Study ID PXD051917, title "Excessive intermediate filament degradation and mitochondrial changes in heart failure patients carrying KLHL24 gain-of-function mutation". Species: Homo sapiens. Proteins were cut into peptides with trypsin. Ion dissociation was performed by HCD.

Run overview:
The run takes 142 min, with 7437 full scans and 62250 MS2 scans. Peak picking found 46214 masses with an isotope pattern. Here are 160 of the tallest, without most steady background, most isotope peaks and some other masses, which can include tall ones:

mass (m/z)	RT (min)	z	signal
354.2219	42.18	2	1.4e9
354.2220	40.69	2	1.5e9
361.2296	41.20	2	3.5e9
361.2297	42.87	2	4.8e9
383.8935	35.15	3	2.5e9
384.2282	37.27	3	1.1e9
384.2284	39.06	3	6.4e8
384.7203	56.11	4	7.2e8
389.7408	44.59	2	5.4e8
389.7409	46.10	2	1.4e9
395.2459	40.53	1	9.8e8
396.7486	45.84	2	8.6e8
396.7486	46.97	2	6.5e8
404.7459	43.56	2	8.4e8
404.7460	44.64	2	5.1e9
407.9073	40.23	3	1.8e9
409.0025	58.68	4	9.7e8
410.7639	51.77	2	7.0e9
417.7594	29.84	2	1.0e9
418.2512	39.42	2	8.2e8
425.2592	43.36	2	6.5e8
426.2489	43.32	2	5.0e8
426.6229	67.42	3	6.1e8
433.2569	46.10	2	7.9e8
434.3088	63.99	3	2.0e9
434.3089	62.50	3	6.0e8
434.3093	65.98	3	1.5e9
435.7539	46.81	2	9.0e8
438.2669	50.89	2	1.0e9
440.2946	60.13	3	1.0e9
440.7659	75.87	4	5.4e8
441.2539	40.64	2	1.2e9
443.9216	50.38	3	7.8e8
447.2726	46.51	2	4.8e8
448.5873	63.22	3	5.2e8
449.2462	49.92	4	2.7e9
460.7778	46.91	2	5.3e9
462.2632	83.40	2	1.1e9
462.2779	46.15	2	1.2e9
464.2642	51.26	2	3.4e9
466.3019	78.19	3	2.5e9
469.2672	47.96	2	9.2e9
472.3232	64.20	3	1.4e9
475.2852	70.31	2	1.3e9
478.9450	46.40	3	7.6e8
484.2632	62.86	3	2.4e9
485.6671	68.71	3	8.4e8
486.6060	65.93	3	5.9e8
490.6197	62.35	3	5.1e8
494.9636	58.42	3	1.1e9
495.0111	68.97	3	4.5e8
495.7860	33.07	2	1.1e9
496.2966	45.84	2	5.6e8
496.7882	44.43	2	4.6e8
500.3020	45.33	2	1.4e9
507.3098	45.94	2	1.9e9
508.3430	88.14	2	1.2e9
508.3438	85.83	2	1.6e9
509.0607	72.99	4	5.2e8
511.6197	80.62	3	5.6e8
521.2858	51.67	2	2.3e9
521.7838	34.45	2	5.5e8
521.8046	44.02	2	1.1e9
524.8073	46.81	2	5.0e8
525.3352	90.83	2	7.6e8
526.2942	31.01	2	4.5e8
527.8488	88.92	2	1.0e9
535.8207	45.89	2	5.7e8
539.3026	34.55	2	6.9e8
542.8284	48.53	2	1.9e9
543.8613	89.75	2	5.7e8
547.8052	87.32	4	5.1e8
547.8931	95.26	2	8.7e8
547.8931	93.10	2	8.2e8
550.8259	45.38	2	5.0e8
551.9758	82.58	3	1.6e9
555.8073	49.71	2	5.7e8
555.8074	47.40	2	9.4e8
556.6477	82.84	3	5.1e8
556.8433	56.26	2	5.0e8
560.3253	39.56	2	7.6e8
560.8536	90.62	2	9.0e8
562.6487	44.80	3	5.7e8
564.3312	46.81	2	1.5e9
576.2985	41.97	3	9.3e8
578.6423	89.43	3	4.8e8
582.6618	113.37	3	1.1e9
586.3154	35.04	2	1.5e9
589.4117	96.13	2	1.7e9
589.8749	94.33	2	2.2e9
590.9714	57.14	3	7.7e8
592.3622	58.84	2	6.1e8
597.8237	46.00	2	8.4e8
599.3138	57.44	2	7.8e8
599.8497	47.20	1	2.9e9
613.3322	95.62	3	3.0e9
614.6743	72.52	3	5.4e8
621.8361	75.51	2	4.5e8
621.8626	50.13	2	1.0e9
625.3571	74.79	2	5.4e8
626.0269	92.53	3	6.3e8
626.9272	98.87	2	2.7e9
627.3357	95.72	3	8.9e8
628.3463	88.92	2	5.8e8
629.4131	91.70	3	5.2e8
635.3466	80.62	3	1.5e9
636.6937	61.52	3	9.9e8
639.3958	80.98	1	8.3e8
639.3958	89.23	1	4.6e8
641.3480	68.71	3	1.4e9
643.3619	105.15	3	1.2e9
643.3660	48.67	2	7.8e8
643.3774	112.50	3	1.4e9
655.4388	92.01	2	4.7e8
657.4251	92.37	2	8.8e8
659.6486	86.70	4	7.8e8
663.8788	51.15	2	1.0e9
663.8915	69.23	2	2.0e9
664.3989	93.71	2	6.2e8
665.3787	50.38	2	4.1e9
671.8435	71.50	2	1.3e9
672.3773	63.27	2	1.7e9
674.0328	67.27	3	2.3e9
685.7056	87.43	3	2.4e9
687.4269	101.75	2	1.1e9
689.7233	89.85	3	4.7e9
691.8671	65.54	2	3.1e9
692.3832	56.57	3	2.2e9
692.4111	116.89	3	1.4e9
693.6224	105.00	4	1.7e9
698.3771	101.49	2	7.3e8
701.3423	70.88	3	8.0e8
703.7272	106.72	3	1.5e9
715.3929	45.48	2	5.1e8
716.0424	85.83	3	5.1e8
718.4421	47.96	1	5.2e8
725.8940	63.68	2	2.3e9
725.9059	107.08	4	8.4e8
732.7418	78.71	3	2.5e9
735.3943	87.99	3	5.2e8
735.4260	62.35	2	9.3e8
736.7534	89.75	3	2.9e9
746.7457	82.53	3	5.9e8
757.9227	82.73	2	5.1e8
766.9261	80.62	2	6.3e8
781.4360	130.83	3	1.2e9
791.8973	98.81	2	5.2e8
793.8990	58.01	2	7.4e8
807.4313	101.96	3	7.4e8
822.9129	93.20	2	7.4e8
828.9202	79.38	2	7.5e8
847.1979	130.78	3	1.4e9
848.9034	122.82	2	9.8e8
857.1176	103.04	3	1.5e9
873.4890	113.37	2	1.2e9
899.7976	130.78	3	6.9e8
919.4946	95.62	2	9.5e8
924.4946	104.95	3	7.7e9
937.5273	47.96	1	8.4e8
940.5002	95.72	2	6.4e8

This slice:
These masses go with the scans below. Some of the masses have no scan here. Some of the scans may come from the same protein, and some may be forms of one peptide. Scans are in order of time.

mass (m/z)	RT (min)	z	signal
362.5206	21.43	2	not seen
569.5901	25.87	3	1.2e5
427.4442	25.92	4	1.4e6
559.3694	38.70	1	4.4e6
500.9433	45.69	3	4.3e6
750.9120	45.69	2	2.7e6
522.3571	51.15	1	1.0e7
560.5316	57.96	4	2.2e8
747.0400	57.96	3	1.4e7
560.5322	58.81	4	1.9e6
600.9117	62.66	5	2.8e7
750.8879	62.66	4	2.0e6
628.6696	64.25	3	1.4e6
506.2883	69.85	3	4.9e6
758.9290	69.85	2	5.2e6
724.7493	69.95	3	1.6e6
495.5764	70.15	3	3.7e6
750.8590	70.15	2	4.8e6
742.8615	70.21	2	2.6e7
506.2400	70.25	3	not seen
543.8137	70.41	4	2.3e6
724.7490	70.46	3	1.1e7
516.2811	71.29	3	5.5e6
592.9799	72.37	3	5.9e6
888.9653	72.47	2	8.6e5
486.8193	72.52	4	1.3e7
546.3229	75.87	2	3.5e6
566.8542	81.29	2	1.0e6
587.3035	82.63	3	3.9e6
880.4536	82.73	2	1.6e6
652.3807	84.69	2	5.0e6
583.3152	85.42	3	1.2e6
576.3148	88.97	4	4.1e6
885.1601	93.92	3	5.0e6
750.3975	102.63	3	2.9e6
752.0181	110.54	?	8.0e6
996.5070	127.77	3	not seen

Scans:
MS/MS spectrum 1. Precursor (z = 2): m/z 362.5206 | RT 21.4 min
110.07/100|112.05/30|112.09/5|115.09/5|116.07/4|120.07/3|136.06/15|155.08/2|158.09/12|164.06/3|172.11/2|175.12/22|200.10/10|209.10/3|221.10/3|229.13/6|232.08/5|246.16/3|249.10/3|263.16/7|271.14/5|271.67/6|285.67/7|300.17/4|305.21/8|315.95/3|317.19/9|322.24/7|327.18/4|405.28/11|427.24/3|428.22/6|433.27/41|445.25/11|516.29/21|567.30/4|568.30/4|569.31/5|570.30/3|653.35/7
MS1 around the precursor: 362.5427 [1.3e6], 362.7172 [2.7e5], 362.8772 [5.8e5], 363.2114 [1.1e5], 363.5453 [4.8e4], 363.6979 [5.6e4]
Rank 1: no confident match

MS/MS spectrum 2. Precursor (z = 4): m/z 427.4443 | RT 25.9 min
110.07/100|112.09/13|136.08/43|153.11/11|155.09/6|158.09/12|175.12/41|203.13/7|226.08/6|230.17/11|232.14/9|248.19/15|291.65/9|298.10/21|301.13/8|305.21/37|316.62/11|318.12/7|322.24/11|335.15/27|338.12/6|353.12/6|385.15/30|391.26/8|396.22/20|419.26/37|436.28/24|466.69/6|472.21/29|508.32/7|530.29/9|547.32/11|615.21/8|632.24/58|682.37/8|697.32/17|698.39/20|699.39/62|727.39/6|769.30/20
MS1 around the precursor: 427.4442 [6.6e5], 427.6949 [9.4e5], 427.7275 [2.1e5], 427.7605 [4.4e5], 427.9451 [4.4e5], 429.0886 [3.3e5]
Rank 1: [+304.2071]-NQNNYHC[+57.0215]HC[+57.0215]R
Confidence in the match: 0.99
From: Sialidase-1 (NEU1, Q99519)
Fragment ions: 110.07 -> H immonium, 632.24 -> y4+, 136.08 -> Y immonium, 175.12 -> y1+, 305.21 -> whole tag, 419.26 -> b1+, 385.15 -> y5++, 472.21 -> y3+, 335.15 -> y2+, 298.10 -> internal-HC[+57.0215], 769.30 -> y5+, 112.09 -> R-NH3 immonium, 158.09 -> y1-NH3+, 316.62 -> y4++, 547.32 -> b2+, 530.29 -> b2-NH3+, 391.26 -> a1+, 615.21 -> y4-NH3+, 301.13 -> internal-YH, 318.12 -> y2-NH3+, 466.69 -> y6++

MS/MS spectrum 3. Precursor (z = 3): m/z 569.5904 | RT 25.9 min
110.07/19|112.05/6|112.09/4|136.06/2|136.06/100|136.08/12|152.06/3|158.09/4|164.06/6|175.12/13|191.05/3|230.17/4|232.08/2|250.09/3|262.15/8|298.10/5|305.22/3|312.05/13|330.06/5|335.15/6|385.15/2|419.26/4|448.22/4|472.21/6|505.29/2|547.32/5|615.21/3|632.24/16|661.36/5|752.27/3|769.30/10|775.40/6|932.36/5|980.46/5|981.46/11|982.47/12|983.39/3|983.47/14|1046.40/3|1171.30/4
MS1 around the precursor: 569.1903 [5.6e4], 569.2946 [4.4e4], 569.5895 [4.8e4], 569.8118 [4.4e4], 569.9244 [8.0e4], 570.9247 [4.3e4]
The same neutral mass as scan 2, at another charge and at about the same time. Recurring here: scan 2's b1+, b2+, y1+, y2+, y3+, y4+, y5+ and y5++.
Rank 1: [+304.2071]-NQNNYHC[+57.0215]HC[+57.0215]R
Confidence in the match: 0.99
From: Sialidase-1 (NEU1, Q99519)
Fragment ions: 110.07 -> H immonium, 632.24 -> y4+, 175.12 -> y1+, 136.08 -> Y immonium, 769.30 -> y5+, 775.40 -> b4+, 472.21 -> y3+, 335.15 -> y2+, 932.36 -> y6+, 547.32 -> b2+, 661.36 -> b3+, 112.09 -> R-NH3 immonium, 158.09 -> y1-NH3+, 419.26 -> b1+, 305.22 -> whole tag, 1046.40 -> y7+, 615.21 -> y4-NH3+, 752.27 -> y5-NH3+, 385.15 -> y5++

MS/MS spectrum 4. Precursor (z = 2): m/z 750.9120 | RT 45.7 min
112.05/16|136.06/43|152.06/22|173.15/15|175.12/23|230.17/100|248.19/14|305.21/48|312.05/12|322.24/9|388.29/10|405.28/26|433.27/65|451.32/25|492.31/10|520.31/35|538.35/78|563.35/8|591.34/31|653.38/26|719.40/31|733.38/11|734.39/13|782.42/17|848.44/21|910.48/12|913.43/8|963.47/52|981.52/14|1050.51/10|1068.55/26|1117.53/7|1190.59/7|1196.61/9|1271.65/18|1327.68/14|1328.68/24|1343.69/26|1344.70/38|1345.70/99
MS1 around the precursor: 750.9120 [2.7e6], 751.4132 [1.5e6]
Rank 1: [+304.2071]-QSAQEDSK[+304.2071]
Confidence in the match: 0.99
From: Zinc finger FYVE domain-containing protein 16 (ZFYVE16, Q7Z3T8)
Fragment ions: 538.35 -> y2+, 433.27 -> b1+, 963.47 -> b6+, 305.21 -> whole tag, 520.31 -> b2+, 719.40 -> b4+, 591.34 -> b3+, 1068.55 -> y7+, 405.28 -> a1+, 653.38 -> y3+, 451.32 -> y1+, 848.44 -> b5+, 782.42 -> y4+, 981.52 -> y6+, 910.48 -> y5+, 492.31 -> a2+, 563.35 -> a3+

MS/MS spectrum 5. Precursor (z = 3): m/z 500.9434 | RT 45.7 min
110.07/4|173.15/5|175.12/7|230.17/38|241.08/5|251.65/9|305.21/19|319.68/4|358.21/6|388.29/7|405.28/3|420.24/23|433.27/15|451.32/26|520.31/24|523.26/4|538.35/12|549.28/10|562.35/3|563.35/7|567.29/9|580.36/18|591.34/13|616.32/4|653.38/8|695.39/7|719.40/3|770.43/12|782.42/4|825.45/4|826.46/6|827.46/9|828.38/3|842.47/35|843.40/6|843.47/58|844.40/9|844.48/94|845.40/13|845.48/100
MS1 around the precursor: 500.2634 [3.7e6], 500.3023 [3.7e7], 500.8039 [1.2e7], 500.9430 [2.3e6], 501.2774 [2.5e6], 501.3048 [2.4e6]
Same neutral mass as scan 4, in a different charge state and at about the same time. The peaks in common include that scan's b1+, b2+, b3+, b4+, y1+, y2+, y3+ and y4+.
Rank 1: [+304.2071]-QSAQEDSK[+304.2071]
Confidence in the match: 0.99
From: Zinc finger FYVE domain-containing protein 16 (ZFYVE16, Q7Z3T8)
Fragment ions: 451.32 -> y1+, 520.31 -> b2+, 305.21 -> whole tag, 433.27 -> b1+, 591.34 -> b3+, 538.35 -> y2+, 653.38 -> y3+, 563.35 -> a3+, 782.42 -> y4+, 405.28 -> a1+, 719.40 -> b4+

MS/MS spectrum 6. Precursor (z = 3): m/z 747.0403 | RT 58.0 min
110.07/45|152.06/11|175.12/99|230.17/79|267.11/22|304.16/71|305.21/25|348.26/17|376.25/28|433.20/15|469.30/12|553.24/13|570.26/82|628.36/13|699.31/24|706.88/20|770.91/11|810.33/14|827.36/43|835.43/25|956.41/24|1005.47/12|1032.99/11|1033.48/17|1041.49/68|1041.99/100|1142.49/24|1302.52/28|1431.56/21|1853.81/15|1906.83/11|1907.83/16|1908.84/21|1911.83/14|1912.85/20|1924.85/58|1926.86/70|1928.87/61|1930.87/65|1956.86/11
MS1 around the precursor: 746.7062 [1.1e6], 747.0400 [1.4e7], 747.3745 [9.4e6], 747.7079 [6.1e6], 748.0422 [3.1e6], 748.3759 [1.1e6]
Rank 1: [+304.2071]-AK[+304.2071]EC[+57.0215]WEQEHEER
Confidence in the match: 0.99
From: Troponin I, slow skeletal muscle (TNNI1, P19237)
Fragment ions: 175.12 -> y1+, 570.26 -> y4+, 304.16 -> y2+, 110.07 -> H immonium, 827.36 -> y6+, 1302.52 -> y9+, 376.25 -> b1+, 835.43 -> b8++, 305.21 -> whole tag, 1142.49 -> y8+, 956.41 -> y7+, 699.31 -> y5+, 267.11 -> internal-EH, 1431.56 -> y10+, 706.88 -> b6++, 348.26 -> a1+, 433.20 -> y3+, 810.33 -> y6-NH3+, 553.24 -> y4-NH3+, 469.30 -> b3++, 770.91 -> b7++

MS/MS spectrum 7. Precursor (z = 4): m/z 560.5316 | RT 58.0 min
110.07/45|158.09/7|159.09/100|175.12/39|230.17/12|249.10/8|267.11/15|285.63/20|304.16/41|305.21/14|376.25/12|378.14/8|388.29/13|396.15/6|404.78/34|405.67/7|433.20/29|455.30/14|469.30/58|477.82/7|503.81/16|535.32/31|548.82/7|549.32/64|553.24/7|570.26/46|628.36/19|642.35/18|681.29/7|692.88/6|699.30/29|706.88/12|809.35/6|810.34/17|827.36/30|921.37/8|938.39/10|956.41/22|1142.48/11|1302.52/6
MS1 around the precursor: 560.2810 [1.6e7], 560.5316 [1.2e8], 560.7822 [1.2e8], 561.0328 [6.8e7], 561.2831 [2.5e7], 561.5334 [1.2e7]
The same neutral mass as scan 6, at another charge and at about the same time. Shared peaks include scan 6's y2+, y3+, y4+, y5+, y6+, y7+, y8+ and y9+.
Rank 1: [+304.2071]-AK[+304.2071]EC[+57.0215]WEQEHEER
Confidence in the match: 0.99
From: Troponin I, slow skeletal muscle (TNNI1, P19237)
Fragment ions: 159.09 -> W immonium, 549.32 -> b4++, 469.30 -> b3++, 570.26 -> y4+, 110.07 -> H immonium, 304.16 -> y2+, 175.12 -> y1+, 404.78 -> b2++, 827.36 -> y6+, 433.20 -> y3+, 699.30 -> y5+, 956.41 -> y7+, 285.63 -> y4++, 642.35 -> b5++, 810.34 -> y6-NH3+, 267.11 -> internal-EH, 305.21 -> whole tag, 376.25 -> b1+, 706.88 -> b6++, 1142.48 -> y8+, 938.39 -> y7-H2O+, 378.14 -> internal-EHE-H2O, 249.10 -> internal-EH-H2O, 405.67 -> y6-NH3++, 681.29 -> y5-H2O+, 553.24 -> y4-NH3+, 158.09 -> y1-NH3+, 1302.52 -> y9+, 809.35 -> y6-H2O+, 396.15 -> internal-EHE

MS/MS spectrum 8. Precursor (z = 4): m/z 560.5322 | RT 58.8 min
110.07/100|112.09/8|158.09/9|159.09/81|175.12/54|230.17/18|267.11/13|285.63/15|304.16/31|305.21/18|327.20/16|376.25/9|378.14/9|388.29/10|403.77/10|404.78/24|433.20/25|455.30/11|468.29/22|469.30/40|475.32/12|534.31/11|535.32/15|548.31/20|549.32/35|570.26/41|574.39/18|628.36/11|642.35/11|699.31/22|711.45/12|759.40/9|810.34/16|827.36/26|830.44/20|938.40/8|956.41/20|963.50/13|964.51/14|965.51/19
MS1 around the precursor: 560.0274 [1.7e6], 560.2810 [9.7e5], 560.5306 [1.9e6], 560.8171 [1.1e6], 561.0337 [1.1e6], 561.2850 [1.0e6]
The same neutral mass as scan 6, in a different charge state. Recurring here: that scan's b3++, y1+, y2+, y3+, y4+, y5+, y6+ and y7+.
Rank 1: [+304.2071]-AK[+304.2071]EC[+57.0215]WEQEHEER
Confidence in the match: 0.99
From: Troponin I, slow skeletal muscle (TNNI1, P19237)
Fragment ions: 110.07 -> H immonium, 159.09 -> W immonium, 175.12 -> y1+, 570.26 -> y4+, 469.30 -> b3++, 549.32 -> b4++, 304.16 -> y2+, 827.36 -> y6+, 433.20 -> y3+, 404.78 -> b2++, 699.31 -> y5+, 956.41 -> y7+, 305.21 -> whole tag, 810.34 -> y6-NH3+, 285.63 -> y4++, 267.11 -> internal-EH, 642.35 -> b5++, 376.25 -> b1+, 158.09 -> y1-NH3+, 938.40 -> y7-H2O+, 112.09 -> R-NH3 immonium

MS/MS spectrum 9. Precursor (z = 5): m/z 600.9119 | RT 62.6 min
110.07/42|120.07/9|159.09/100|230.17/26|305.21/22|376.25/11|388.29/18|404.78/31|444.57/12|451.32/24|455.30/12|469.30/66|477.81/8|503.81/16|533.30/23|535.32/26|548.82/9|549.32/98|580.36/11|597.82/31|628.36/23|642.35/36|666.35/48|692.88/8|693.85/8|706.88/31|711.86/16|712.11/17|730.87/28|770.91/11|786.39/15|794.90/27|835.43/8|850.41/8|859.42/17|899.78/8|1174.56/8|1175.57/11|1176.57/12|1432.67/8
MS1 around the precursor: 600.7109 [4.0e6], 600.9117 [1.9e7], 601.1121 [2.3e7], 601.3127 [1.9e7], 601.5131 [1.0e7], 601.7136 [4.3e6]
Compared with scan 8, the neutral mass is about 761.42 Da heavier. Shared peaks include that scan's b1+, b2++, b3++, b4++ and b5++. Shifted by that mass, divided by the ion's charge: scan 8's y4++ to 666.35 (y8++ here).
Rank 1: [+304.2071]-AK[+304.2071]EC[+57.0215]WEQEHEEREAEK[+304.2071]
Confidence in the match: 0.99
From: Troponin I, slow skeletal muscle (TNNI1, P19237)
Fragment ions: 159.09 -> W immonium, 549.32 -> b4++, 469.30 -> b3++, 666.35 -> y8++, 110.07 -> H immonium, 642.35 -> b5++, 404.78 -> b2++, 706.88 -> b6++, 597.82 -> y7++, 730.87 -> y9++, 794.90 -> y10++, 451.32 -> y1+, 533.30 -> y6++, 305.21 -> whole tag, 859.42 -> y11++, 786.39 -> y10-NH3++, 444.57 -> y8+++, 376.25 -> b1+, 770.91 -> b7++, 580.36 -> y2+, 1175.57 -> b13++, 835.43 -> b8++, 850.41 -> y11-H2O++

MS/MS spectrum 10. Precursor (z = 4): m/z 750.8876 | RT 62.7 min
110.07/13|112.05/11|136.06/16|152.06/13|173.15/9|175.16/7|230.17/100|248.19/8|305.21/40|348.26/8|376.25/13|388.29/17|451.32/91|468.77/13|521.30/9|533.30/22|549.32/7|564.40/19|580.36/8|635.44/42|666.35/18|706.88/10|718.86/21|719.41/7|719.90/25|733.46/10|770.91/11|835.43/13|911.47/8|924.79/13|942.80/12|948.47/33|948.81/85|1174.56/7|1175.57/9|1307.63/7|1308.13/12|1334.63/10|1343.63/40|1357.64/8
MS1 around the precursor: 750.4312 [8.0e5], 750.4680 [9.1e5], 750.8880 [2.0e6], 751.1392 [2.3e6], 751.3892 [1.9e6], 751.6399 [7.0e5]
Same neutral mass as scan 9, in a different charge state and at about the same time. Recurring here: scan 9's b6++, b7++, b8++, b13++, y1+, y2+, y6++ and y8++.
Rank 1: [+304.2071]-AK[+304.2071]EC[+57.0215]WEQEHEEREAEK[+304.2071]
Confidence in the match: 0.99
From: Troponin I, slow skeletal muscle (TNNI1, P19237)
Fragment ions: 451.32 -> y1+, 305.21 -> whole tag, 533.30 -> y6++, 666.35 -> y8++, 110.07 -> H immonium, 835.43 -> b8++, 376.25 -> b1+, 468.77 -> y5++, 770.91 -> b7++, 706.88 -> b6++, 1175.57 -> b13++, 348.26 -> a1+, 580.36 -> y2+, 549.32 -> b4++

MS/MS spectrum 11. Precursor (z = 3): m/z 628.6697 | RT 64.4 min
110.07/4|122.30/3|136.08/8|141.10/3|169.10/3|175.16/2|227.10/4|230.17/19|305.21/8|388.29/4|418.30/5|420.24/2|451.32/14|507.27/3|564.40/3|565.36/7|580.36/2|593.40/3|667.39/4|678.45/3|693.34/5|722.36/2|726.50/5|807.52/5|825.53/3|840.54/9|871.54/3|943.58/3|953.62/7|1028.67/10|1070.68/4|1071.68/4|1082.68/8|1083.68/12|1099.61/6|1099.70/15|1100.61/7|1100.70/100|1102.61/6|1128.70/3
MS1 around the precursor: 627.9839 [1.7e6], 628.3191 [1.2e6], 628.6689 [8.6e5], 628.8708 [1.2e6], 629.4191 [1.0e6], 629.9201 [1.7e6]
Rank 1: [+304.2071]-SDTNNSGPEINK[+304.2071]
Confidence in the match: 0.90
From: Probable helicase with zinc finger domain (HELZ, P42694)
Fragment ions: 451.32 -> y1+, 305.21 -> whole tag, 565.36 -> y2+, 507.27 -> b2+, 678.45 -> y3+, 722.36 -> b4+

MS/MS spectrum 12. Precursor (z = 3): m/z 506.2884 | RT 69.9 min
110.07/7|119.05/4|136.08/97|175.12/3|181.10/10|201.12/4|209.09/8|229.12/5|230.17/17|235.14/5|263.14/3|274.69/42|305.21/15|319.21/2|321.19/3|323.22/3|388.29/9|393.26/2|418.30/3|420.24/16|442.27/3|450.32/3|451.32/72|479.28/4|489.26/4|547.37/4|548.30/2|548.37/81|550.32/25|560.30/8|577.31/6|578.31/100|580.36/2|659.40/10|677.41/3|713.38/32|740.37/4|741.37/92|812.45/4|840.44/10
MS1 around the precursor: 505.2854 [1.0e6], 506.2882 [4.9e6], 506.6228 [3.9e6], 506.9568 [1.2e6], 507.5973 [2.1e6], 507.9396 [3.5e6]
Rank 1: [+304.2071]-DSAYVEPK[+304.2071]
Confidence in the match: 0.99
From: Voltage-dependent L-type calcium channel subunit beta-2 (CACNB2, Q08289)
Fragment ions: 578.31 -> b3+, 136.08 -> Y immonium, 741.37 -> b4+, 548.37 -> y2+, 451.32 -> y1+, 274.69 -> y2++, 713.38 -> a4+, 550.32 -> a3+, 420.24 -> b1+, 305.21 -> whole tag, 840.44 -> b5+, 659.40 -> y3-H2O+, 560.30 -> b3-H2O+, 235.14 -> internal-YV-CO, 229.12 -> internal-VE, 489.26 -> b2-H2O+, 201.12 -> internal-VE-CO, 479.28 -> a2+, 812.45 -> a5+, 677.41 -> y3+, 263.14 -> internal-YV

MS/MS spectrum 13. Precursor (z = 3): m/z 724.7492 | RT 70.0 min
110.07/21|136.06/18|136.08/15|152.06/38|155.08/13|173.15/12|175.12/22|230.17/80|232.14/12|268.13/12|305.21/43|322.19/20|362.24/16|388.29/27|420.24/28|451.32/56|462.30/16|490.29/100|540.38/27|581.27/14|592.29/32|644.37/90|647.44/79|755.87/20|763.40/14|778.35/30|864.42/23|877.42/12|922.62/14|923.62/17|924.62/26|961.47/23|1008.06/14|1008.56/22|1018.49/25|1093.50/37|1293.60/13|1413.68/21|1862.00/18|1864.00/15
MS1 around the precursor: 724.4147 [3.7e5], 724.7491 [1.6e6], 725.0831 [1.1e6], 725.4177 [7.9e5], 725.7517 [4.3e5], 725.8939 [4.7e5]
Rank 1: [+304.2071]-DGN[+0.9840]GEVTDK[+304.2071]PVK[+304.2071]
Confidence in the match: 0.98
From: Desmoglein-2 (DSG2, Q14126)
Fragment ions: 647.44 -> y3+, 451.32 -> y1+, 305.21 -> whole tag, 1093.50 -> b8+, 592.29 -> b3+, 778.35 -> b5+, 420.24 -> b1+, 540.38 -> y4++, 763.40 -> b9++, 877.42 -> b6+

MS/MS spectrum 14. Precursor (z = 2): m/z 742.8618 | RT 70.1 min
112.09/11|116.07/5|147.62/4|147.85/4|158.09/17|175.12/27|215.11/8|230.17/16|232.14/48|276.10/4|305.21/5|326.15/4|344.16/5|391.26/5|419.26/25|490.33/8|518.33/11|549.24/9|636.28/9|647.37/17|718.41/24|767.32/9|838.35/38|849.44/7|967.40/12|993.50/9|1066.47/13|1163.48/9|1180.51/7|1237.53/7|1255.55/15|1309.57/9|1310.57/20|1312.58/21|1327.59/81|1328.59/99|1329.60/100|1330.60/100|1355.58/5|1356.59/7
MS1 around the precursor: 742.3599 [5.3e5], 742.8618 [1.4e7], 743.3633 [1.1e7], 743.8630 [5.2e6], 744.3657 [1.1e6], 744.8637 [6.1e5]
Rank 1: [+304.2071]-NVEAMSGMEGR
Confidence in the match: 0.99
From: Troponin I, slow skeletal muscle (TNNI1, P19237)
Fragment ions: 232.14 -> y2+, 838.35 -> y8+, 175.12 -> y1+, 419.26 -> b1+, 718.41 -> b4+, 647.37 -> b3+, 158.09 -> y1-NH3+, 1066.47 -> y10+, 967.40 -> y9+, 518.33 -> b2+, 112.09 -> R-NH3 immonium, 549.24 -> y5+, 636.28 -> y6+, 993.50 -> b7+, 767.32 -> y7+, 215.11 -> y2-NH3+, 490.33 -> a2+, 849.44 -> b5+, 305.21 -> whole tag, 391.26 -> a1+, 344.16 -> y3-NH3+, 276.10 -> internal-MSG

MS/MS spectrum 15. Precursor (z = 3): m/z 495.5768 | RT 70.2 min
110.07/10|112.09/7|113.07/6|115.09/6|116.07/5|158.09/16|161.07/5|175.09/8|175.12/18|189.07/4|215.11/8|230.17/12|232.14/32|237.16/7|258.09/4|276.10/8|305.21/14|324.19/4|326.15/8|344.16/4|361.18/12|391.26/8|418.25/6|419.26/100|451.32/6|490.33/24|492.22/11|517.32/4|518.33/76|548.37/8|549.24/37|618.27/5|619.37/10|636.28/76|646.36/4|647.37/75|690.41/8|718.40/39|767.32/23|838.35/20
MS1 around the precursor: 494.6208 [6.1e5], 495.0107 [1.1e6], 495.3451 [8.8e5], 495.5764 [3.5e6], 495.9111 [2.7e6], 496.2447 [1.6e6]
Same neutral mass as scan 14, at another charge and at about the same time. Recurring here: scan 14's b3+, b4+, y1+, y2+, y5+, y6+, y7+ and y8+.
Rank 1: [+304.2071]-NVEAMSGMEGR
Confidence in the match: 0.99
From: Troponin I, slow skeletal muscle (TNNI1, P19237)
Fragment ions: 419.26 -> b1+, 636.28 -> y6+, 518.33 -> b2+, 647.37 -> b3+, 718.40 -> b4+, 549.24 -> y5+, 232.14 -> y2+, 490.33 -> a2+, 767.32 -> y7+, 838.35 -> y8+, 175.12 -> y1+, 158.09 -> y1-NH3+, 305.21 -> whole tag, 361.18 -> y3+, 492.22 -> y4+, 619.37 -> a3+, 391.26 -> a1+, 215.11 -> y2-NH3+, 690.41 -> a4+, 276.10 -> internal-MSG, 112.09 -> R-NH3 immonium, 161.07 -> internal-GM-CO, 618.27 -> y6-H2O+, 189.07 -> internal-GM, 258.09 -> internal-MSG-H2O, 344.16 -> y3-NH3+

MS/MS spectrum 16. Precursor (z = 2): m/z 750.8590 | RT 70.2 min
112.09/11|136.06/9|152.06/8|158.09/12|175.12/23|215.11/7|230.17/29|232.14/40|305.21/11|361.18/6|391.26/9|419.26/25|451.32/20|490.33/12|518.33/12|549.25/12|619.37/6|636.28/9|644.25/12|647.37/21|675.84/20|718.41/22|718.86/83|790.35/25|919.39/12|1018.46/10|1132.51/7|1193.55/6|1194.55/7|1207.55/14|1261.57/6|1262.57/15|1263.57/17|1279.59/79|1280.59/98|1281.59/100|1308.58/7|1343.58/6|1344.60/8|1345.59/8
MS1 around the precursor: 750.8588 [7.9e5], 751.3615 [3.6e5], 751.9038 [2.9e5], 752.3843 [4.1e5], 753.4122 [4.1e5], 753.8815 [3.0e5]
Against scan 14, this peptide measures about 15.99 Da heavier. Recurring here: that scan's b1+, b2+, b3+, b4+, y1+, y2+, y5+ and y6+.
Rank 1: [+304.2071]-NVEAM[+15.9949]SGMEGR
Confidence in the match: 0.99
From: Troponin I, slow skeletal muscle (TNNI1, P19237)
Fragment ions: 718.86 -> p-CH4SO++, 232.14 -> y2+, 419.26 -> b1+, 790.35 -> y8-CH4SO+, 175.12 -> y1+, 718.41 -> b4+, 647.37 -> b3+, 158.09 -> y1-NH3+, 919.39 -> y9-CH4SO+, 490.33 -> a2+, 518.33 -> b2+, 549.25 -> y5+, 305.21 -> whole tag, 112.09 -> R-NH3 immonium, 1018.46 -> y10-CH4SO+, 391.26 -> a1+, 636.28 -> y6+, 1308.58 -> b10-H2O+, 215.11 -> y2-NH3+, 619.37 -> a3+, 361.18 -> y3+

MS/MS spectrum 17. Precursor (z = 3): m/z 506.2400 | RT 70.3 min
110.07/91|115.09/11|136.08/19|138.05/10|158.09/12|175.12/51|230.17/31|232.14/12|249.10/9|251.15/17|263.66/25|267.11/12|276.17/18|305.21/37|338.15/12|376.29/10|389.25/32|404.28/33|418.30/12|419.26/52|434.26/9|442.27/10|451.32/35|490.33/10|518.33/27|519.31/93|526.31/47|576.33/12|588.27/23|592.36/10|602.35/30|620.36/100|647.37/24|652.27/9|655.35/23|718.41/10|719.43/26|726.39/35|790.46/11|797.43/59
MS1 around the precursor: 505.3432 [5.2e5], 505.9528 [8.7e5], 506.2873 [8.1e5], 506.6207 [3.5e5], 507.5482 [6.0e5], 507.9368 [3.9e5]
Against scan 16, this peptide measures about 15.99 Da heavier. The peaks in common include scan 16's b1+, b2+, b3+, b4+, y1+ and y2+. Moved by the same mass: that scan's y6+ to 652.27.
Rank 1: [+304.2071]-NVEAM[+15.9949]SGM[+15.9949]EGR
Confidence in the match: 0.99
From: Troponin I, slow skeletal muscle (TNNI1, P19237)
Fragment ions: 419.26 -> b1+, 175.12 -> y1+, 305.21 -> whole tag, 518.33 -> b2+, 647.37 -> b3+, 588.27 -> y6-CH4SO+, 232.14 -> y2+, 158.09 -> y1-NH3+, 490.33 -> a2+, 718.41 -> b4+, 652.27 -> y6+
Probable co-eluting peptide: [+304.2071]-VDTVAAEHLTR/3 at m/z 505.95, with 276.17 -> y2+, 389.25 -> y3+, 519.31 -> b2+, 526.31 -> y4+, 620.36 -> b3+, 655.35 -> y5+, 719.43 -> b4+, 726.39 -> y6+, 790.46 -> b5+, 797.43 -> y7+

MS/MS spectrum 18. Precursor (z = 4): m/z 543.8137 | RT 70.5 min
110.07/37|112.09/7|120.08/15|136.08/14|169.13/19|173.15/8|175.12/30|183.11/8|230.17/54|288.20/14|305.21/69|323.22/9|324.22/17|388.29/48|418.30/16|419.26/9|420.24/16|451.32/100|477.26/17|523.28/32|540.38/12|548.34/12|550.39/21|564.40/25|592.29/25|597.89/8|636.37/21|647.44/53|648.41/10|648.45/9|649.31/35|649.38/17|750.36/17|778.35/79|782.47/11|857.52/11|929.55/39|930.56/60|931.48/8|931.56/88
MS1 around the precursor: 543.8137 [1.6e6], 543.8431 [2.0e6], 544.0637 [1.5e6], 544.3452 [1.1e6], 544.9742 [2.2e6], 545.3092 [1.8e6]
Same neutral mass as scan 13, in a different charge state and at about the same time. Shared peaks include scan 13's b1+, b3+, b5+, y1+, y3+ and y4++.
Rank 1: [+304.2071]-DGN[+0.9840]GEVTDK[+304.2071]PVK[+304.2071]
Confidence in the match: 0.99
From: Desmoglein-2 (DSG2, Q14126)
Fragment ions: 451.32 -> y1+, 778.35 -> b5+, 305.21 -> whole tag, 647.44 -> y3+, 649.31 -> b4+, 592.29 -> b3+, 550.39 -> y2+, 324.22 -> y3++, 750.36 -> a5+, 649.38 -> internal-TDK[+304.2071], 477.26 -> b2+, 420.24 -> b1+, 540.38 -> y4++, 782.47 -> y9-NH3++, 597.89 -> y5++

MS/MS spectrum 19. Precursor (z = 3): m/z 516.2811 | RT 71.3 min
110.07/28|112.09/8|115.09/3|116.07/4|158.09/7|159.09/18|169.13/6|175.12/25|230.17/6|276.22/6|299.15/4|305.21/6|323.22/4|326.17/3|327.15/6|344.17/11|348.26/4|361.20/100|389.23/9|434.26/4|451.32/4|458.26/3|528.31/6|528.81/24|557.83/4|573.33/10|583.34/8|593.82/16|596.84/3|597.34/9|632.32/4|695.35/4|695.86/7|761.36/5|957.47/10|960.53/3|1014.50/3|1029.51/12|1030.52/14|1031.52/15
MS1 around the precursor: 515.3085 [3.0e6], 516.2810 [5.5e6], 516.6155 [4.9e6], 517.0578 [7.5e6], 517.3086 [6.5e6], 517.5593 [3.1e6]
Rank 1: [+304.2071]-ERPVEVGDWR
Confidence in the match: 0.99
From: Troponin I, slow skeletal muscle (TNNI1, P19237)
Fragment ions: 361.20 -> y2+, 175.12 -> y1+, 159.09 -> W immonium, 593.82 -> b8++, 344.17 -> y2-NH3+, 573.33 -> b2-NH3+, 957.47 -> y8+, 112.09 -> R-NH3 immonium, 158.09 -> y1-NH3+, 305.21 -> whole tag, 761.36 -> y6+, 632.32 -> y5+, 434.26 -> b1+, 326.17 -> internal-PVE, 458.26 -> b5++

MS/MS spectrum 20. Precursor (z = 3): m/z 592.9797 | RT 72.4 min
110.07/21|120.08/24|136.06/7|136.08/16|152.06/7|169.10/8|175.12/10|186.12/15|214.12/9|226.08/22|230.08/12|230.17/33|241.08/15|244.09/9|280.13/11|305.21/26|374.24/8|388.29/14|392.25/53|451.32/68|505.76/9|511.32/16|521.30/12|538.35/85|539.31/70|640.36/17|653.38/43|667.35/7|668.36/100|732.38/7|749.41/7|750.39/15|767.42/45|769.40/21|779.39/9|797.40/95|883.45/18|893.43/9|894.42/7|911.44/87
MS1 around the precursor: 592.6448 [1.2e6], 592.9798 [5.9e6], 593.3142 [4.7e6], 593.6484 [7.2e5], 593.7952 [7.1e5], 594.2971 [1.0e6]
Rank 1: [+304.2071]-SFEENVNDSK[+304.2071]
Confidence in the match: 0.99
From: Zinc finger FYVE domain-containing protein 16 (ZFYVE16, Q7Z3T8)
Fragment ions: 668.36 -> b3+, 797.40 -> b4+, 911.44 -> b5+, 538.35 -> y2+, 539.31 -> b2+, 451.32 -> y1+, 392.25 -> b1+, 767.42 -> y4+, 653.38 -> y3+, 305.21 -> whole tag, 120.08 -> F immonium, 226.08 -> internal-EN-H2O, 769.40 -> a4+, 883.45 -> a5+, 640.36 -> a3+, 511.32 -> a2+, 186.12 -> internal-NV-CO, 750.39 -> y4-NH3+, 230.08 -> internal-ND, 521.30 -> b2-H2O+, 244.09 -> internal-EN, 779.39 -> b4-H2O+, 214.12 -> internal-NV, 893.43 -> b5-H2O+, 894.42 -> b5-NH3+, 749.41 -> y4-H2O+

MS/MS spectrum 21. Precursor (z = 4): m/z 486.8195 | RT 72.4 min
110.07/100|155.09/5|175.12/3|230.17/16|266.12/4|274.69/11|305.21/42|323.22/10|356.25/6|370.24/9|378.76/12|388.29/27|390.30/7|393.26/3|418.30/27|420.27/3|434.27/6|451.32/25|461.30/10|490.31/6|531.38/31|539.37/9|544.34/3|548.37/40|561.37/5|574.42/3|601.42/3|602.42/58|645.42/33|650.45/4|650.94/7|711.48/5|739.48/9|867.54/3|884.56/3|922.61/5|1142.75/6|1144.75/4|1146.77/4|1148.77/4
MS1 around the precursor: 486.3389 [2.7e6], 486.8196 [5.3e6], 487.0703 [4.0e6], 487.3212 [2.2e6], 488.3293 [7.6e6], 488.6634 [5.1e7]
Rank 1: [+304.2071]-LLAHQK[+304.2071]PPK[+304.2071]
Confidence in the match: 0.99
From: ATP-dependent 6-phosphofructokinase, liver type (PFKL, P17858)
Fragment ions: 110.07 -> H immonium, 602.42 -> b3+, 305.21 -> whole tag, 548.37 -> y2+, 645.42 -> y3+, 531.38 -> b2+, 418.30 -> b1+, 451.32 -> y1+, 274.69 -> y2++, 323.22 -> y3++, 539.37 -> y4++, 370.24 -> b4++, 739.48 -> b4+, 390.30 -> a1+, 434.27 -> b5++, 711.48 -> a4+, 561.37 -> internal-QK[+304.2071], 266.12 -> internal-HQ, 574.42 -> a3+, 867.54 -> b5+

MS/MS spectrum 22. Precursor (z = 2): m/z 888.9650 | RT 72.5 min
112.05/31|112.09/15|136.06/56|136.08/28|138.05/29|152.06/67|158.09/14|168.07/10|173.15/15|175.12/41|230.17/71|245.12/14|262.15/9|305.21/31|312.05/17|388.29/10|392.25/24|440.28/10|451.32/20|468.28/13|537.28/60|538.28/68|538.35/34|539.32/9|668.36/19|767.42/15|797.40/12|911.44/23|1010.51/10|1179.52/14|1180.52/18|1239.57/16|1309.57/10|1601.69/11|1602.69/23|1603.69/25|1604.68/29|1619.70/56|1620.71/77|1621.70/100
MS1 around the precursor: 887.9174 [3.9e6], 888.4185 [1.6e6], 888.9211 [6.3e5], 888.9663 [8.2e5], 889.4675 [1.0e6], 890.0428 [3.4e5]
Same neutral mass as scan 20, at another charge and at about the same time. Recurring here: scan 20's b1+, b2+, b3+, b4+, b5+, y1+, y2+ and y4+.
Rank 1: [+304.2071]-SFEENVNDSK[+304.2071]
Confidence in the match: 0.99
From: Zinc finger FYVE domain-containing protein 16 (ZFYVE16, Q7Z3T8)
Fragment ions: 538.35 -> y2+, 305.21 -> whole tag, 392.25 -> b1+, 911.44 -> b5+, 451.32 -> y1+, 668.36 -> b3+, 1239.57 -> b8+, 767.42 -> y4+, 797.40 -> b4+, 1010.51 -> b6+, 539.32 -> b2+

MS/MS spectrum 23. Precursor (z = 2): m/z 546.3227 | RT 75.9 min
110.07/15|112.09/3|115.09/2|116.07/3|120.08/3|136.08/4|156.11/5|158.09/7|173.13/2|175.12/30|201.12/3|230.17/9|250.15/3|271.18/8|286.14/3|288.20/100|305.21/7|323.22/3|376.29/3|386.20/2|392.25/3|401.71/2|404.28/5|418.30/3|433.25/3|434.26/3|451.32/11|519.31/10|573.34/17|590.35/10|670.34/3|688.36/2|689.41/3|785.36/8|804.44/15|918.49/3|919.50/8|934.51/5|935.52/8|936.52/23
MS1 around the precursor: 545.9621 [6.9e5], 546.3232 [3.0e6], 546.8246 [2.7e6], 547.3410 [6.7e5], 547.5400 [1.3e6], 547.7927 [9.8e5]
Rank 1: [+304.2071]-VDAVDLR
Confidence in the match: 0.99
From: Zinc finger FYVE domain-containing protein 16 (ZFYVE16, Q7Z3T8)
Fragment ions: 288.20 -> y2+, 175.12 -> y1+, 573.34 -> y5+, 804.44 -> b5+, 590.35 -> b3+, 519.31 -> b2+, 271.18 -> y2-NH3+, 305.21 -> whole tag, 158.09 -> y1-NH3+, 404.28 -> b1+, 376.29 -> a1+, 689.41 -> b4+, 112.09 -> R-NH3 immonium, 286.14 -> internal-DAV, 386.20 -> y3-NH3+, 688.36 -> y6+

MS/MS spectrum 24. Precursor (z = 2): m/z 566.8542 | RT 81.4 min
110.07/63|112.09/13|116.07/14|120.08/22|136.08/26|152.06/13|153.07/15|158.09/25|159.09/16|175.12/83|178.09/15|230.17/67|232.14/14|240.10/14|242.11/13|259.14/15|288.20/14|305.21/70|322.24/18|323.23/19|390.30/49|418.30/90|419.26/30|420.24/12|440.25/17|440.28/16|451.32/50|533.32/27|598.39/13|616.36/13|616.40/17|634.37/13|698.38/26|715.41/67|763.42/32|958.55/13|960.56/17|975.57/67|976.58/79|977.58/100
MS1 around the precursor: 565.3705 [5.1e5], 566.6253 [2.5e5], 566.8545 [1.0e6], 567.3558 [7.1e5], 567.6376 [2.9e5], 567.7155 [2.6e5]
Rank 1: [+304.2071]-IPTLQTR
Confidence in the match: 0.70
From: Troponin I, slow skeletal muscle (TNNI1, P19237), if the peptide is right
Fragment ions: 418.30 -> b1+, 175.12 -> y1+, 305.21 -> whole tag, 715.41 -> y6+, 390.30 -> a1+, 698.38 -> y6-NH3+, 158.09 -> y1-NH3+, 440.25 -> internal-PTLQ, 616.40 -> b3+, 259.14 -> y2-NH3+, 112.09 -> R-NH3 immonium, 598.39 -> b3-H2O+

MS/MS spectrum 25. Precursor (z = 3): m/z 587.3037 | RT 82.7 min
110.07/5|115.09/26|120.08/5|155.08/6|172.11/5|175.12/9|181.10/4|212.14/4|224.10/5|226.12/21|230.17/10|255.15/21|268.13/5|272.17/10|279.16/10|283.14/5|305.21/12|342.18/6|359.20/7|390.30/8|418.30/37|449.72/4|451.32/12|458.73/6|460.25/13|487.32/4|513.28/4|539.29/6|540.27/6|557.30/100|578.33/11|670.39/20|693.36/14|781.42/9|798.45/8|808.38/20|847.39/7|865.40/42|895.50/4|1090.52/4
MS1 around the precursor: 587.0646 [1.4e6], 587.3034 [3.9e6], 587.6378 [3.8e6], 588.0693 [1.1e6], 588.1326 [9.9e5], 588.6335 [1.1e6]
Rank 1: [+304.2071]-LC[+57.0215]DDGPQLPTSPR
Confidence in the match: 0.99
From: Vinexin (SORBS3, O60504)
Fragment ions: 557.30 -> y5+, 865.40 -> b5+, 418.30 -> b1+, 226.12 -> internal-PQ, 255.15 -> y2-NH3+, 808.38 -> b4+, 670.39 -> y6+, 693.36 -> b3+, 460.25 -> y4+, 305.21 -> whole tag, 578.33 -> b2+, 279.16 -> y5++, 272.17 -> y2+, 175.12 -> y1+, 781.42 -> y7-NH3+, 390.30 -> a1+, 798.45 -> y7+, 847.39 -> b5-H2O+, 359.20 -> y3+, 155.08 -> internal-GP, 342.18 -> y3-NH3+, 540.27 -> y5-NH3+, 539.29 -> y5-H2O+, 283.14 -> internal-GPQ, 895.50 -> y8+, 1090.52 -> b7+

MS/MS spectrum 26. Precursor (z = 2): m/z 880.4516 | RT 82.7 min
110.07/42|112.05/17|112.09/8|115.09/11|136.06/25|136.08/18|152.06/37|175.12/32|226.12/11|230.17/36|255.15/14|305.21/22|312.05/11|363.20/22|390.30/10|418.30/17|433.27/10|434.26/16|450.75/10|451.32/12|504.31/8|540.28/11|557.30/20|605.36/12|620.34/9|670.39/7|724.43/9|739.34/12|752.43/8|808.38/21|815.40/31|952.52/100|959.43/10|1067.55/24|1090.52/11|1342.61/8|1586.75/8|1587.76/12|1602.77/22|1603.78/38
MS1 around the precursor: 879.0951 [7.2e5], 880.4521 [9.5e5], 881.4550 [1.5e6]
Same neutral mass as scan 25, at another charge and at about the same time. The peaks in common include scan 25's b1+, b4+, b7+, y1+, y5+ and y6+.
Rank 1: [+304.2071]-LC[+57.0215]DDGPQLPTSPR
Confidence in the match: 0.99
From: Vinexin (SORBS3, O60504)
Fragment ions: 952.52 -> y9+, 175.12 -> y1+, 1067.55 -> y10+, 305.21 -> whole tag, 808.38 -> b4+, 557.30 -> y5+, 418.30 -> b1+, 255.15 -> y2-NH3+, 1090.52 -> b7+, 540.28 -> y5-NH3+, 390.30 -> a1+, 1342.61 -> y12+, 112.09 -> R-NH3 immonium, 670.39 -> y6+

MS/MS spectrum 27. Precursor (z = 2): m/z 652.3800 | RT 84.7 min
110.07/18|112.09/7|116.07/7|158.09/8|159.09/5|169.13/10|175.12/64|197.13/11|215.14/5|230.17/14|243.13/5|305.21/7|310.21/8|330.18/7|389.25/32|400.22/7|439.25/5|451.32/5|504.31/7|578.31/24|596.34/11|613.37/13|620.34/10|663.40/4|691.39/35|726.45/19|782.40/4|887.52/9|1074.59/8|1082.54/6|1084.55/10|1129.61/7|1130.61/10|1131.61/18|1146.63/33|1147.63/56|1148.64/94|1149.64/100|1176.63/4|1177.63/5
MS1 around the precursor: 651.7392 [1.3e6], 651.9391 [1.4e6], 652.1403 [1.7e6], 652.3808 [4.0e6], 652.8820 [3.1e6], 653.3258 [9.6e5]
Rank 1: [+304.2071]-GSELPVLER
Confidence in the match: 0.99
From: Threonine--tRNA ligase, mitochondrial (TARS2, Q9BW92)
Fragment ions: 175.12 -> y1+, 691.39 -> b4+, 578.31 -> b3+, 726.45 -> y6+, 613.37 -> y5+, 596.34 -> y5-NH3+, 887.52 -> b6+, 158.09 -> y1-NH3+, 310.21 -> internal-LPV, 400.22 -> y3-NH3+, 305.21 -> whole tag, 112.09 -> R-NH3 immonium, 439.25 -> internal-ELPV, 663.40 -> a4+

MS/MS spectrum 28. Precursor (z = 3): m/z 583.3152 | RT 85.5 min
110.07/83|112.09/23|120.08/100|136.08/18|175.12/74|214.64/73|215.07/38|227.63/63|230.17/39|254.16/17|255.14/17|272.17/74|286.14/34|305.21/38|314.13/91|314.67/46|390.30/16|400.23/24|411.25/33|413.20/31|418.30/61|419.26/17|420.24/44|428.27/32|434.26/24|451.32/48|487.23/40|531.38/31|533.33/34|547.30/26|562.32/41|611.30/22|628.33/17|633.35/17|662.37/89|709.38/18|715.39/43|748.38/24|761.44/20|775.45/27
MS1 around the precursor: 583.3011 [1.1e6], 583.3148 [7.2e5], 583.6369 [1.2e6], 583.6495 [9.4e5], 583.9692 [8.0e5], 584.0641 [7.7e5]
Rank 1: [+304.2071]-DIEVASNPAFPQR
Confidence in the match: 0.95
From: Probable helicase with zinc finger domain (HELZ, P42694)
Fragment ions: 120.08 -> F immonium, 662.37 -> b3+, 175.12 -> y1+, 420.24 -> b1+, 715.39 -> y6+, 305.21 -> whole tag, 533.33 -> b2+, 547.30 -> y4+, 400.23 -> y3+, 112.09 -> R-NH3 immonium, 761.44 -> b4+

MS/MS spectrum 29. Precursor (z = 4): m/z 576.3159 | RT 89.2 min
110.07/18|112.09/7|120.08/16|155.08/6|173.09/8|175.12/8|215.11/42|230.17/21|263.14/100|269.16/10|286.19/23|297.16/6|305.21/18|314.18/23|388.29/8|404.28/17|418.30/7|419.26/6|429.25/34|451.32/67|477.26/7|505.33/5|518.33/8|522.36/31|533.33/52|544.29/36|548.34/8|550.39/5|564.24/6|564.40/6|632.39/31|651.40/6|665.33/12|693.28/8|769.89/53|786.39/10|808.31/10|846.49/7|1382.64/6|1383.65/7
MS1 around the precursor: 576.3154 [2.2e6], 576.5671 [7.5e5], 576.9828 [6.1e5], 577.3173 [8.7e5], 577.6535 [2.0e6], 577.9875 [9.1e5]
Rank 1: [+304.2071]-VEVVDEERYDIEAK[+304.2071]
Confidence in the match: 0.99
From: Troponin I, slow skeletal muscle (TNNI1, P19237)
Fragment ions: 451.32 -> y1+, 769.89 -> b10++, 533.33 -> b2+, 522.36 -> y2+, 632.39 -> b3+, 305.21 -> whole tag, 404.28 -> b1+, 786.39 -> y10++, 846.49 -> b5+, 112.09 -> R-NH3 immonium, 651.40 -> y3+, 564.24 -> internal-ERYD, 505.33 -> a2+

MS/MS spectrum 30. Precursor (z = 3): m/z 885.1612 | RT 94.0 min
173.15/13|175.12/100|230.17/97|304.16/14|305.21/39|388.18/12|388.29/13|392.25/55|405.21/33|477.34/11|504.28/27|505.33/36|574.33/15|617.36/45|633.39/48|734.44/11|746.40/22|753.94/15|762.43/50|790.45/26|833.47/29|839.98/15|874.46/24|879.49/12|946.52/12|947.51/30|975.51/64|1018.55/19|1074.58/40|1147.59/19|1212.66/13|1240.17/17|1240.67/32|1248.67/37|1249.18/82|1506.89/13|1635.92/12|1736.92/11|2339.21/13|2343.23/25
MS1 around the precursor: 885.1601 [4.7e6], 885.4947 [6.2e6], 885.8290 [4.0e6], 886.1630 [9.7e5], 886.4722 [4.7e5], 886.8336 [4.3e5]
Rank 1: [+304.2071]-SLQEANAEK[+304.2071]VTQEIVTER
Confidence in the match: 0.99
From: Desmoglein-2 (DSG2, Q14126)
Fragment ions: 175.12 -> y1+, 975.51 -> y8+, 392.25 -> b1+, 762.43 -> b4+, 633.39 -> b3+, 617.36 -> y5+, 1074.58 -> y9+, 305.21 -> whole tag, 505.33 -> b2+, 405.21 -> y3+, 947.51 -> b6+, 833.47 -> b5+, 504.28 -> y4+, 790.45 -> b9++, 874.46 -> y7+, 746.40 -> y6+, 1147.59 -> b8+, 1018.55 -> b7+, 753.94 -> y10++, 839.98 -> b10++, 304.16 -> y2+, 1506.89 -> y10+, 879.49 -> p-NH3+++, 946.52 -> y14++, 388.18 -> y3-NH3+, 1635.92 -> y11+, 477.34 -> a2+, 734.44 -> a4+

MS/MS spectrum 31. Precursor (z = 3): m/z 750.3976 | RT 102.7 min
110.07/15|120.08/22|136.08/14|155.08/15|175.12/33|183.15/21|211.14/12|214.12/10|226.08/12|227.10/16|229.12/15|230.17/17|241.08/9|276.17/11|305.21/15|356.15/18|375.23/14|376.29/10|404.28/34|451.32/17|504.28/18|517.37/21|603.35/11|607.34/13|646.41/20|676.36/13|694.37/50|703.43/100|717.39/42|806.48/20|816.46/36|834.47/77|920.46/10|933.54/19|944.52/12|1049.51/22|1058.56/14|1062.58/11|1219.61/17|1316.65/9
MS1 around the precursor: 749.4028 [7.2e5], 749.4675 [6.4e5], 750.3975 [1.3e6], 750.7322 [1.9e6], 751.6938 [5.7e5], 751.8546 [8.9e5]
Rank 1: [+304.2071]-VLEGMVEENQVNVEVTR
Confidence in the match: 0.99
From: Desmoglein-2 (DSG2, Q14126)
Fragment ions: 703.43 -> b4+, 834.47 -> b5+, 717.39 -> y6+, 816.46 -> y7+, 404.28 -> b1+, 175.12 -> y1+, 517.37 -> b2+, 646.41 -> b3+, 806.48 -> a5+, 933.54 -> b6+, 504.28 -> y4+, 229.12 -> internal-VE, 305.21 -> whole tag, 1058.56 -> y9+, 375.23 -> y3+, 944.52 -> y8+, 1062.58 -> b7+, 603.35 -> y5+, 276.17 -> y2+, 376.29 -> a1+, 214.12 -> internal-VN, 1316.65 -> y11+

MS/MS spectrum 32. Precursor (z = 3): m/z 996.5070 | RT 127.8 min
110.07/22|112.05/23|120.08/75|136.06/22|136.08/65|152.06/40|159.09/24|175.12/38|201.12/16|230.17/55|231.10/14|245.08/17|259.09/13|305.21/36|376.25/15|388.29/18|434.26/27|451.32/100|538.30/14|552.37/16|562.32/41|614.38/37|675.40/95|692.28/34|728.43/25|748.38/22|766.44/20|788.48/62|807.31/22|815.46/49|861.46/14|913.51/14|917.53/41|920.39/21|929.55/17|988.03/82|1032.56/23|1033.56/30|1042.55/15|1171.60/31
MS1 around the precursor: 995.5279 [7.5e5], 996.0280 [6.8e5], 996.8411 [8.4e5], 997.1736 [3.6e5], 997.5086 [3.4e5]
Rank 1: [+304.2071]-EQLLEDSTEDLDYGFLSNYK[+304.2071]
Confidence in the match: 0.99
From: Probable helicase with zinc finger domain (HELZ, P42694)
Fragment ions: 451.32 -> y1+, 675.40 -> b3+, 120.08 -> F immonium, 136.08 -> Y immonium, 788.48 -> b4+, 815.46 -> y4+, 562.32 -> b2+, 917.53 -> b5+, 614.38 -> y2+, 305.21 -> whole tag, 1033.56 -> b6+ iso1, 434.26 -> b1+, 728.43 -> y3+, 1032.56 -> b6+, 245.08 -> internal-ED, 201.12 -> internal-LS, 231.10 -> internal-TE

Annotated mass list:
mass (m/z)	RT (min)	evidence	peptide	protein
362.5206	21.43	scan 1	no label	-
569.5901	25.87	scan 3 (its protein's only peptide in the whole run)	[+304.2071]-NQNNYHC[+57.0215]HC[+57.0215]R	NEU1 (rests on one peptide)
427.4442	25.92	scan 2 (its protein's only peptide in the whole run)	[+304.2071]-NQNNYHC[+57.0215]HC[+57.0215]R	NEU1 (rests on one peptide)
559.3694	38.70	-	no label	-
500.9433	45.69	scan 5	[+304.2071]-QSAQEDSK[+304.2071]	ZFYVE16
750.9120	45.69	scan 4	[+304.2071]-QSAQEDSK[+304.2071]	ZFYVE16
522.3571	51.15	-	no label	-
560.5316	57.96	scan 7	[+304.2071]-AK[+304.2071]EC[+57.0215]WEQEHEER	TNNI1
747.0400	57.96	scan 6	[+304.2071]-AK[+304.2071]EC[+57.0215]WEQEHEER	TNNI1
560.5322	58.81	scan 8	[+304.2071]-AK[+304.2071]EC[+57.0215]WEQEHEER	TNNI1
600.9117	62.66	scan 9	[+304.2071]-AK[+304.2071]EC[+57.0215]WEQEHEEREAEK[+304.2071]	TNNI1
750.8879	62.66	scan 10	[+304.2071]-AK[+304.2071]EC[+57.0215]WEQEHEEREAEK[+304.2071]	TNNI1
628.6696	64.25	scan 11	[+304.2071]-SDTNNSGPEINK[+304.2071]	HELZ
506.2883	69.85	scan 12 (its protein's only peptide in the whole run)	[+304.2071]-DSAYVEPK[+304.2071]	CACNB2 (rests on one peptide)
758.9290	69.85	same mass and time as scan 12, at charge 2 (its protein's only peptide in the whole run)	[+304.2071]-DSAYVEPK[+304.2071]	CACNB2 (rests on one peptide)
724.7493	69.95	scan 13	[+304.2071]-DGN[+0.9840]GEVTDK[+304.2071]PVK[+304.2071]	DSG2
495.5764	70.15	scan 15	[+304.2071]-NVEAMSGMEGR	TNNI1
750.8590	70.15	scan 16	[+304.2071]-NVEAM[+15.9949]SGMEGR	TNNI1
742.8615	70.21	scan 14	[+304.2071]-NVEAMSGMEGR	TNNI1
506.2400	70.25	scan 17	[+304.2071]-NVEAM[+15.9949]SGM[+15.9949]EGR	TNNI1
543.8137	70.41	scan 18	[+304.2071]-DGN[+0.9840]GEVTDK[+304.2071]PVK[+304.2071]	DSG2
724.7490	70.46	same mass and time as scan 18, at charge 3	[+304.2071]-DGN[+0.9840]GEVTDK[+304.2071]PVK[+304.2071]	DSG2
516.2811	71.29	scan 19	[+304.2071]-ERPVEVGDWR	TNNI1
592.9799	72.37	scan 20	[+304.2071]-SFEENVNDSK[+304.2071]	ZFYVE16
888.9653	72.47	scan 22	[+304.2071]-SFEENVNDSK[+304.2071]	ZFYVE16
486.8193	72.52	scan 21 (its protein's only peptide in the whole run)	[+304.2071]-LLAHQK[+304.2071]PPK[+304.2071]	PFKL (rests on one peptide)
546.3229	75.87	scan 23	[+304.2071]-VDAVDLR	ZFYVE16
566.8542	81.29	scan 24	[+304.2071]-IPTLQTR (uncertain)	TNNI1, if the peptide is right
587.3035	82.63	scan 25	[+304.2071]-LC[+57.0215]DDGPQLPTSPR	SORBS3
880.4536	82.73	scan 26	[+304.2071]-LC[+57.0215]DDGPQLPTSPR	SORBS3
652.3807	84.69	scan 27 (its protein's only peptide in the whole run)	[+304.2071]-GSELPVLER	TARS2 (rests on one peptide)
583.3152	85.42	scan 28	[+304.2071]-DIEVASNPAFPQR	HELZ
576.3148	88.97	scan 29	[+304.2071]-VEVVDEERYDIEAK[+304.2071]	TNNI1
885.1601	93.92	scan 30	[+304.2071]-SLQEANAEK[+304.2071]VTQEIVTER	DSG2
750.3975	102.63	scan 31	[+304.2071]-VLEGMVEENQVNVEVTR	DSG2
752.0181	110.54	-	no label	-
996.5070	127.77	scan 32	[+304.2071]-EQLLEDSTEDLDYGFLSNYK[+304.2071]	HELZ

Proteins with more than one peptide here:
- Scans 4, 5, 20, 22 and 23: 3 peptides of Zinc finger FYVE domain-containing protein 16 (ZFYVE16, Q7Z3T8). These scans cover residues 340-347, 549-558 and 1373-1379 of its 1539 residues.
- Scans 6, 7, 8, 9, 10, 14, 15, 16, 17, 19 and 29: 5 peptides of Troponin I, slow skeletal muscle (TNNI1, P19237). These scans cover residues 26-41, 73-86, 153-162 and 164-174 of its 187 residues. Scan 24 may belong here too.
- Scans 11, 28 and 32: 3 peptides of Probable helicase with zinc finger domain (HELZ, P42694). These scans cover residues 1013-1032, 1282-1293 and 1640-1652 of its 1942 residues.
- Scans 13, 18, 30 and 31: 3 peptides of Desmoglein-2 (DSG2, Q14126). These scans cover residues 243-254, 276-292 and 893-910 of its 1118 residues.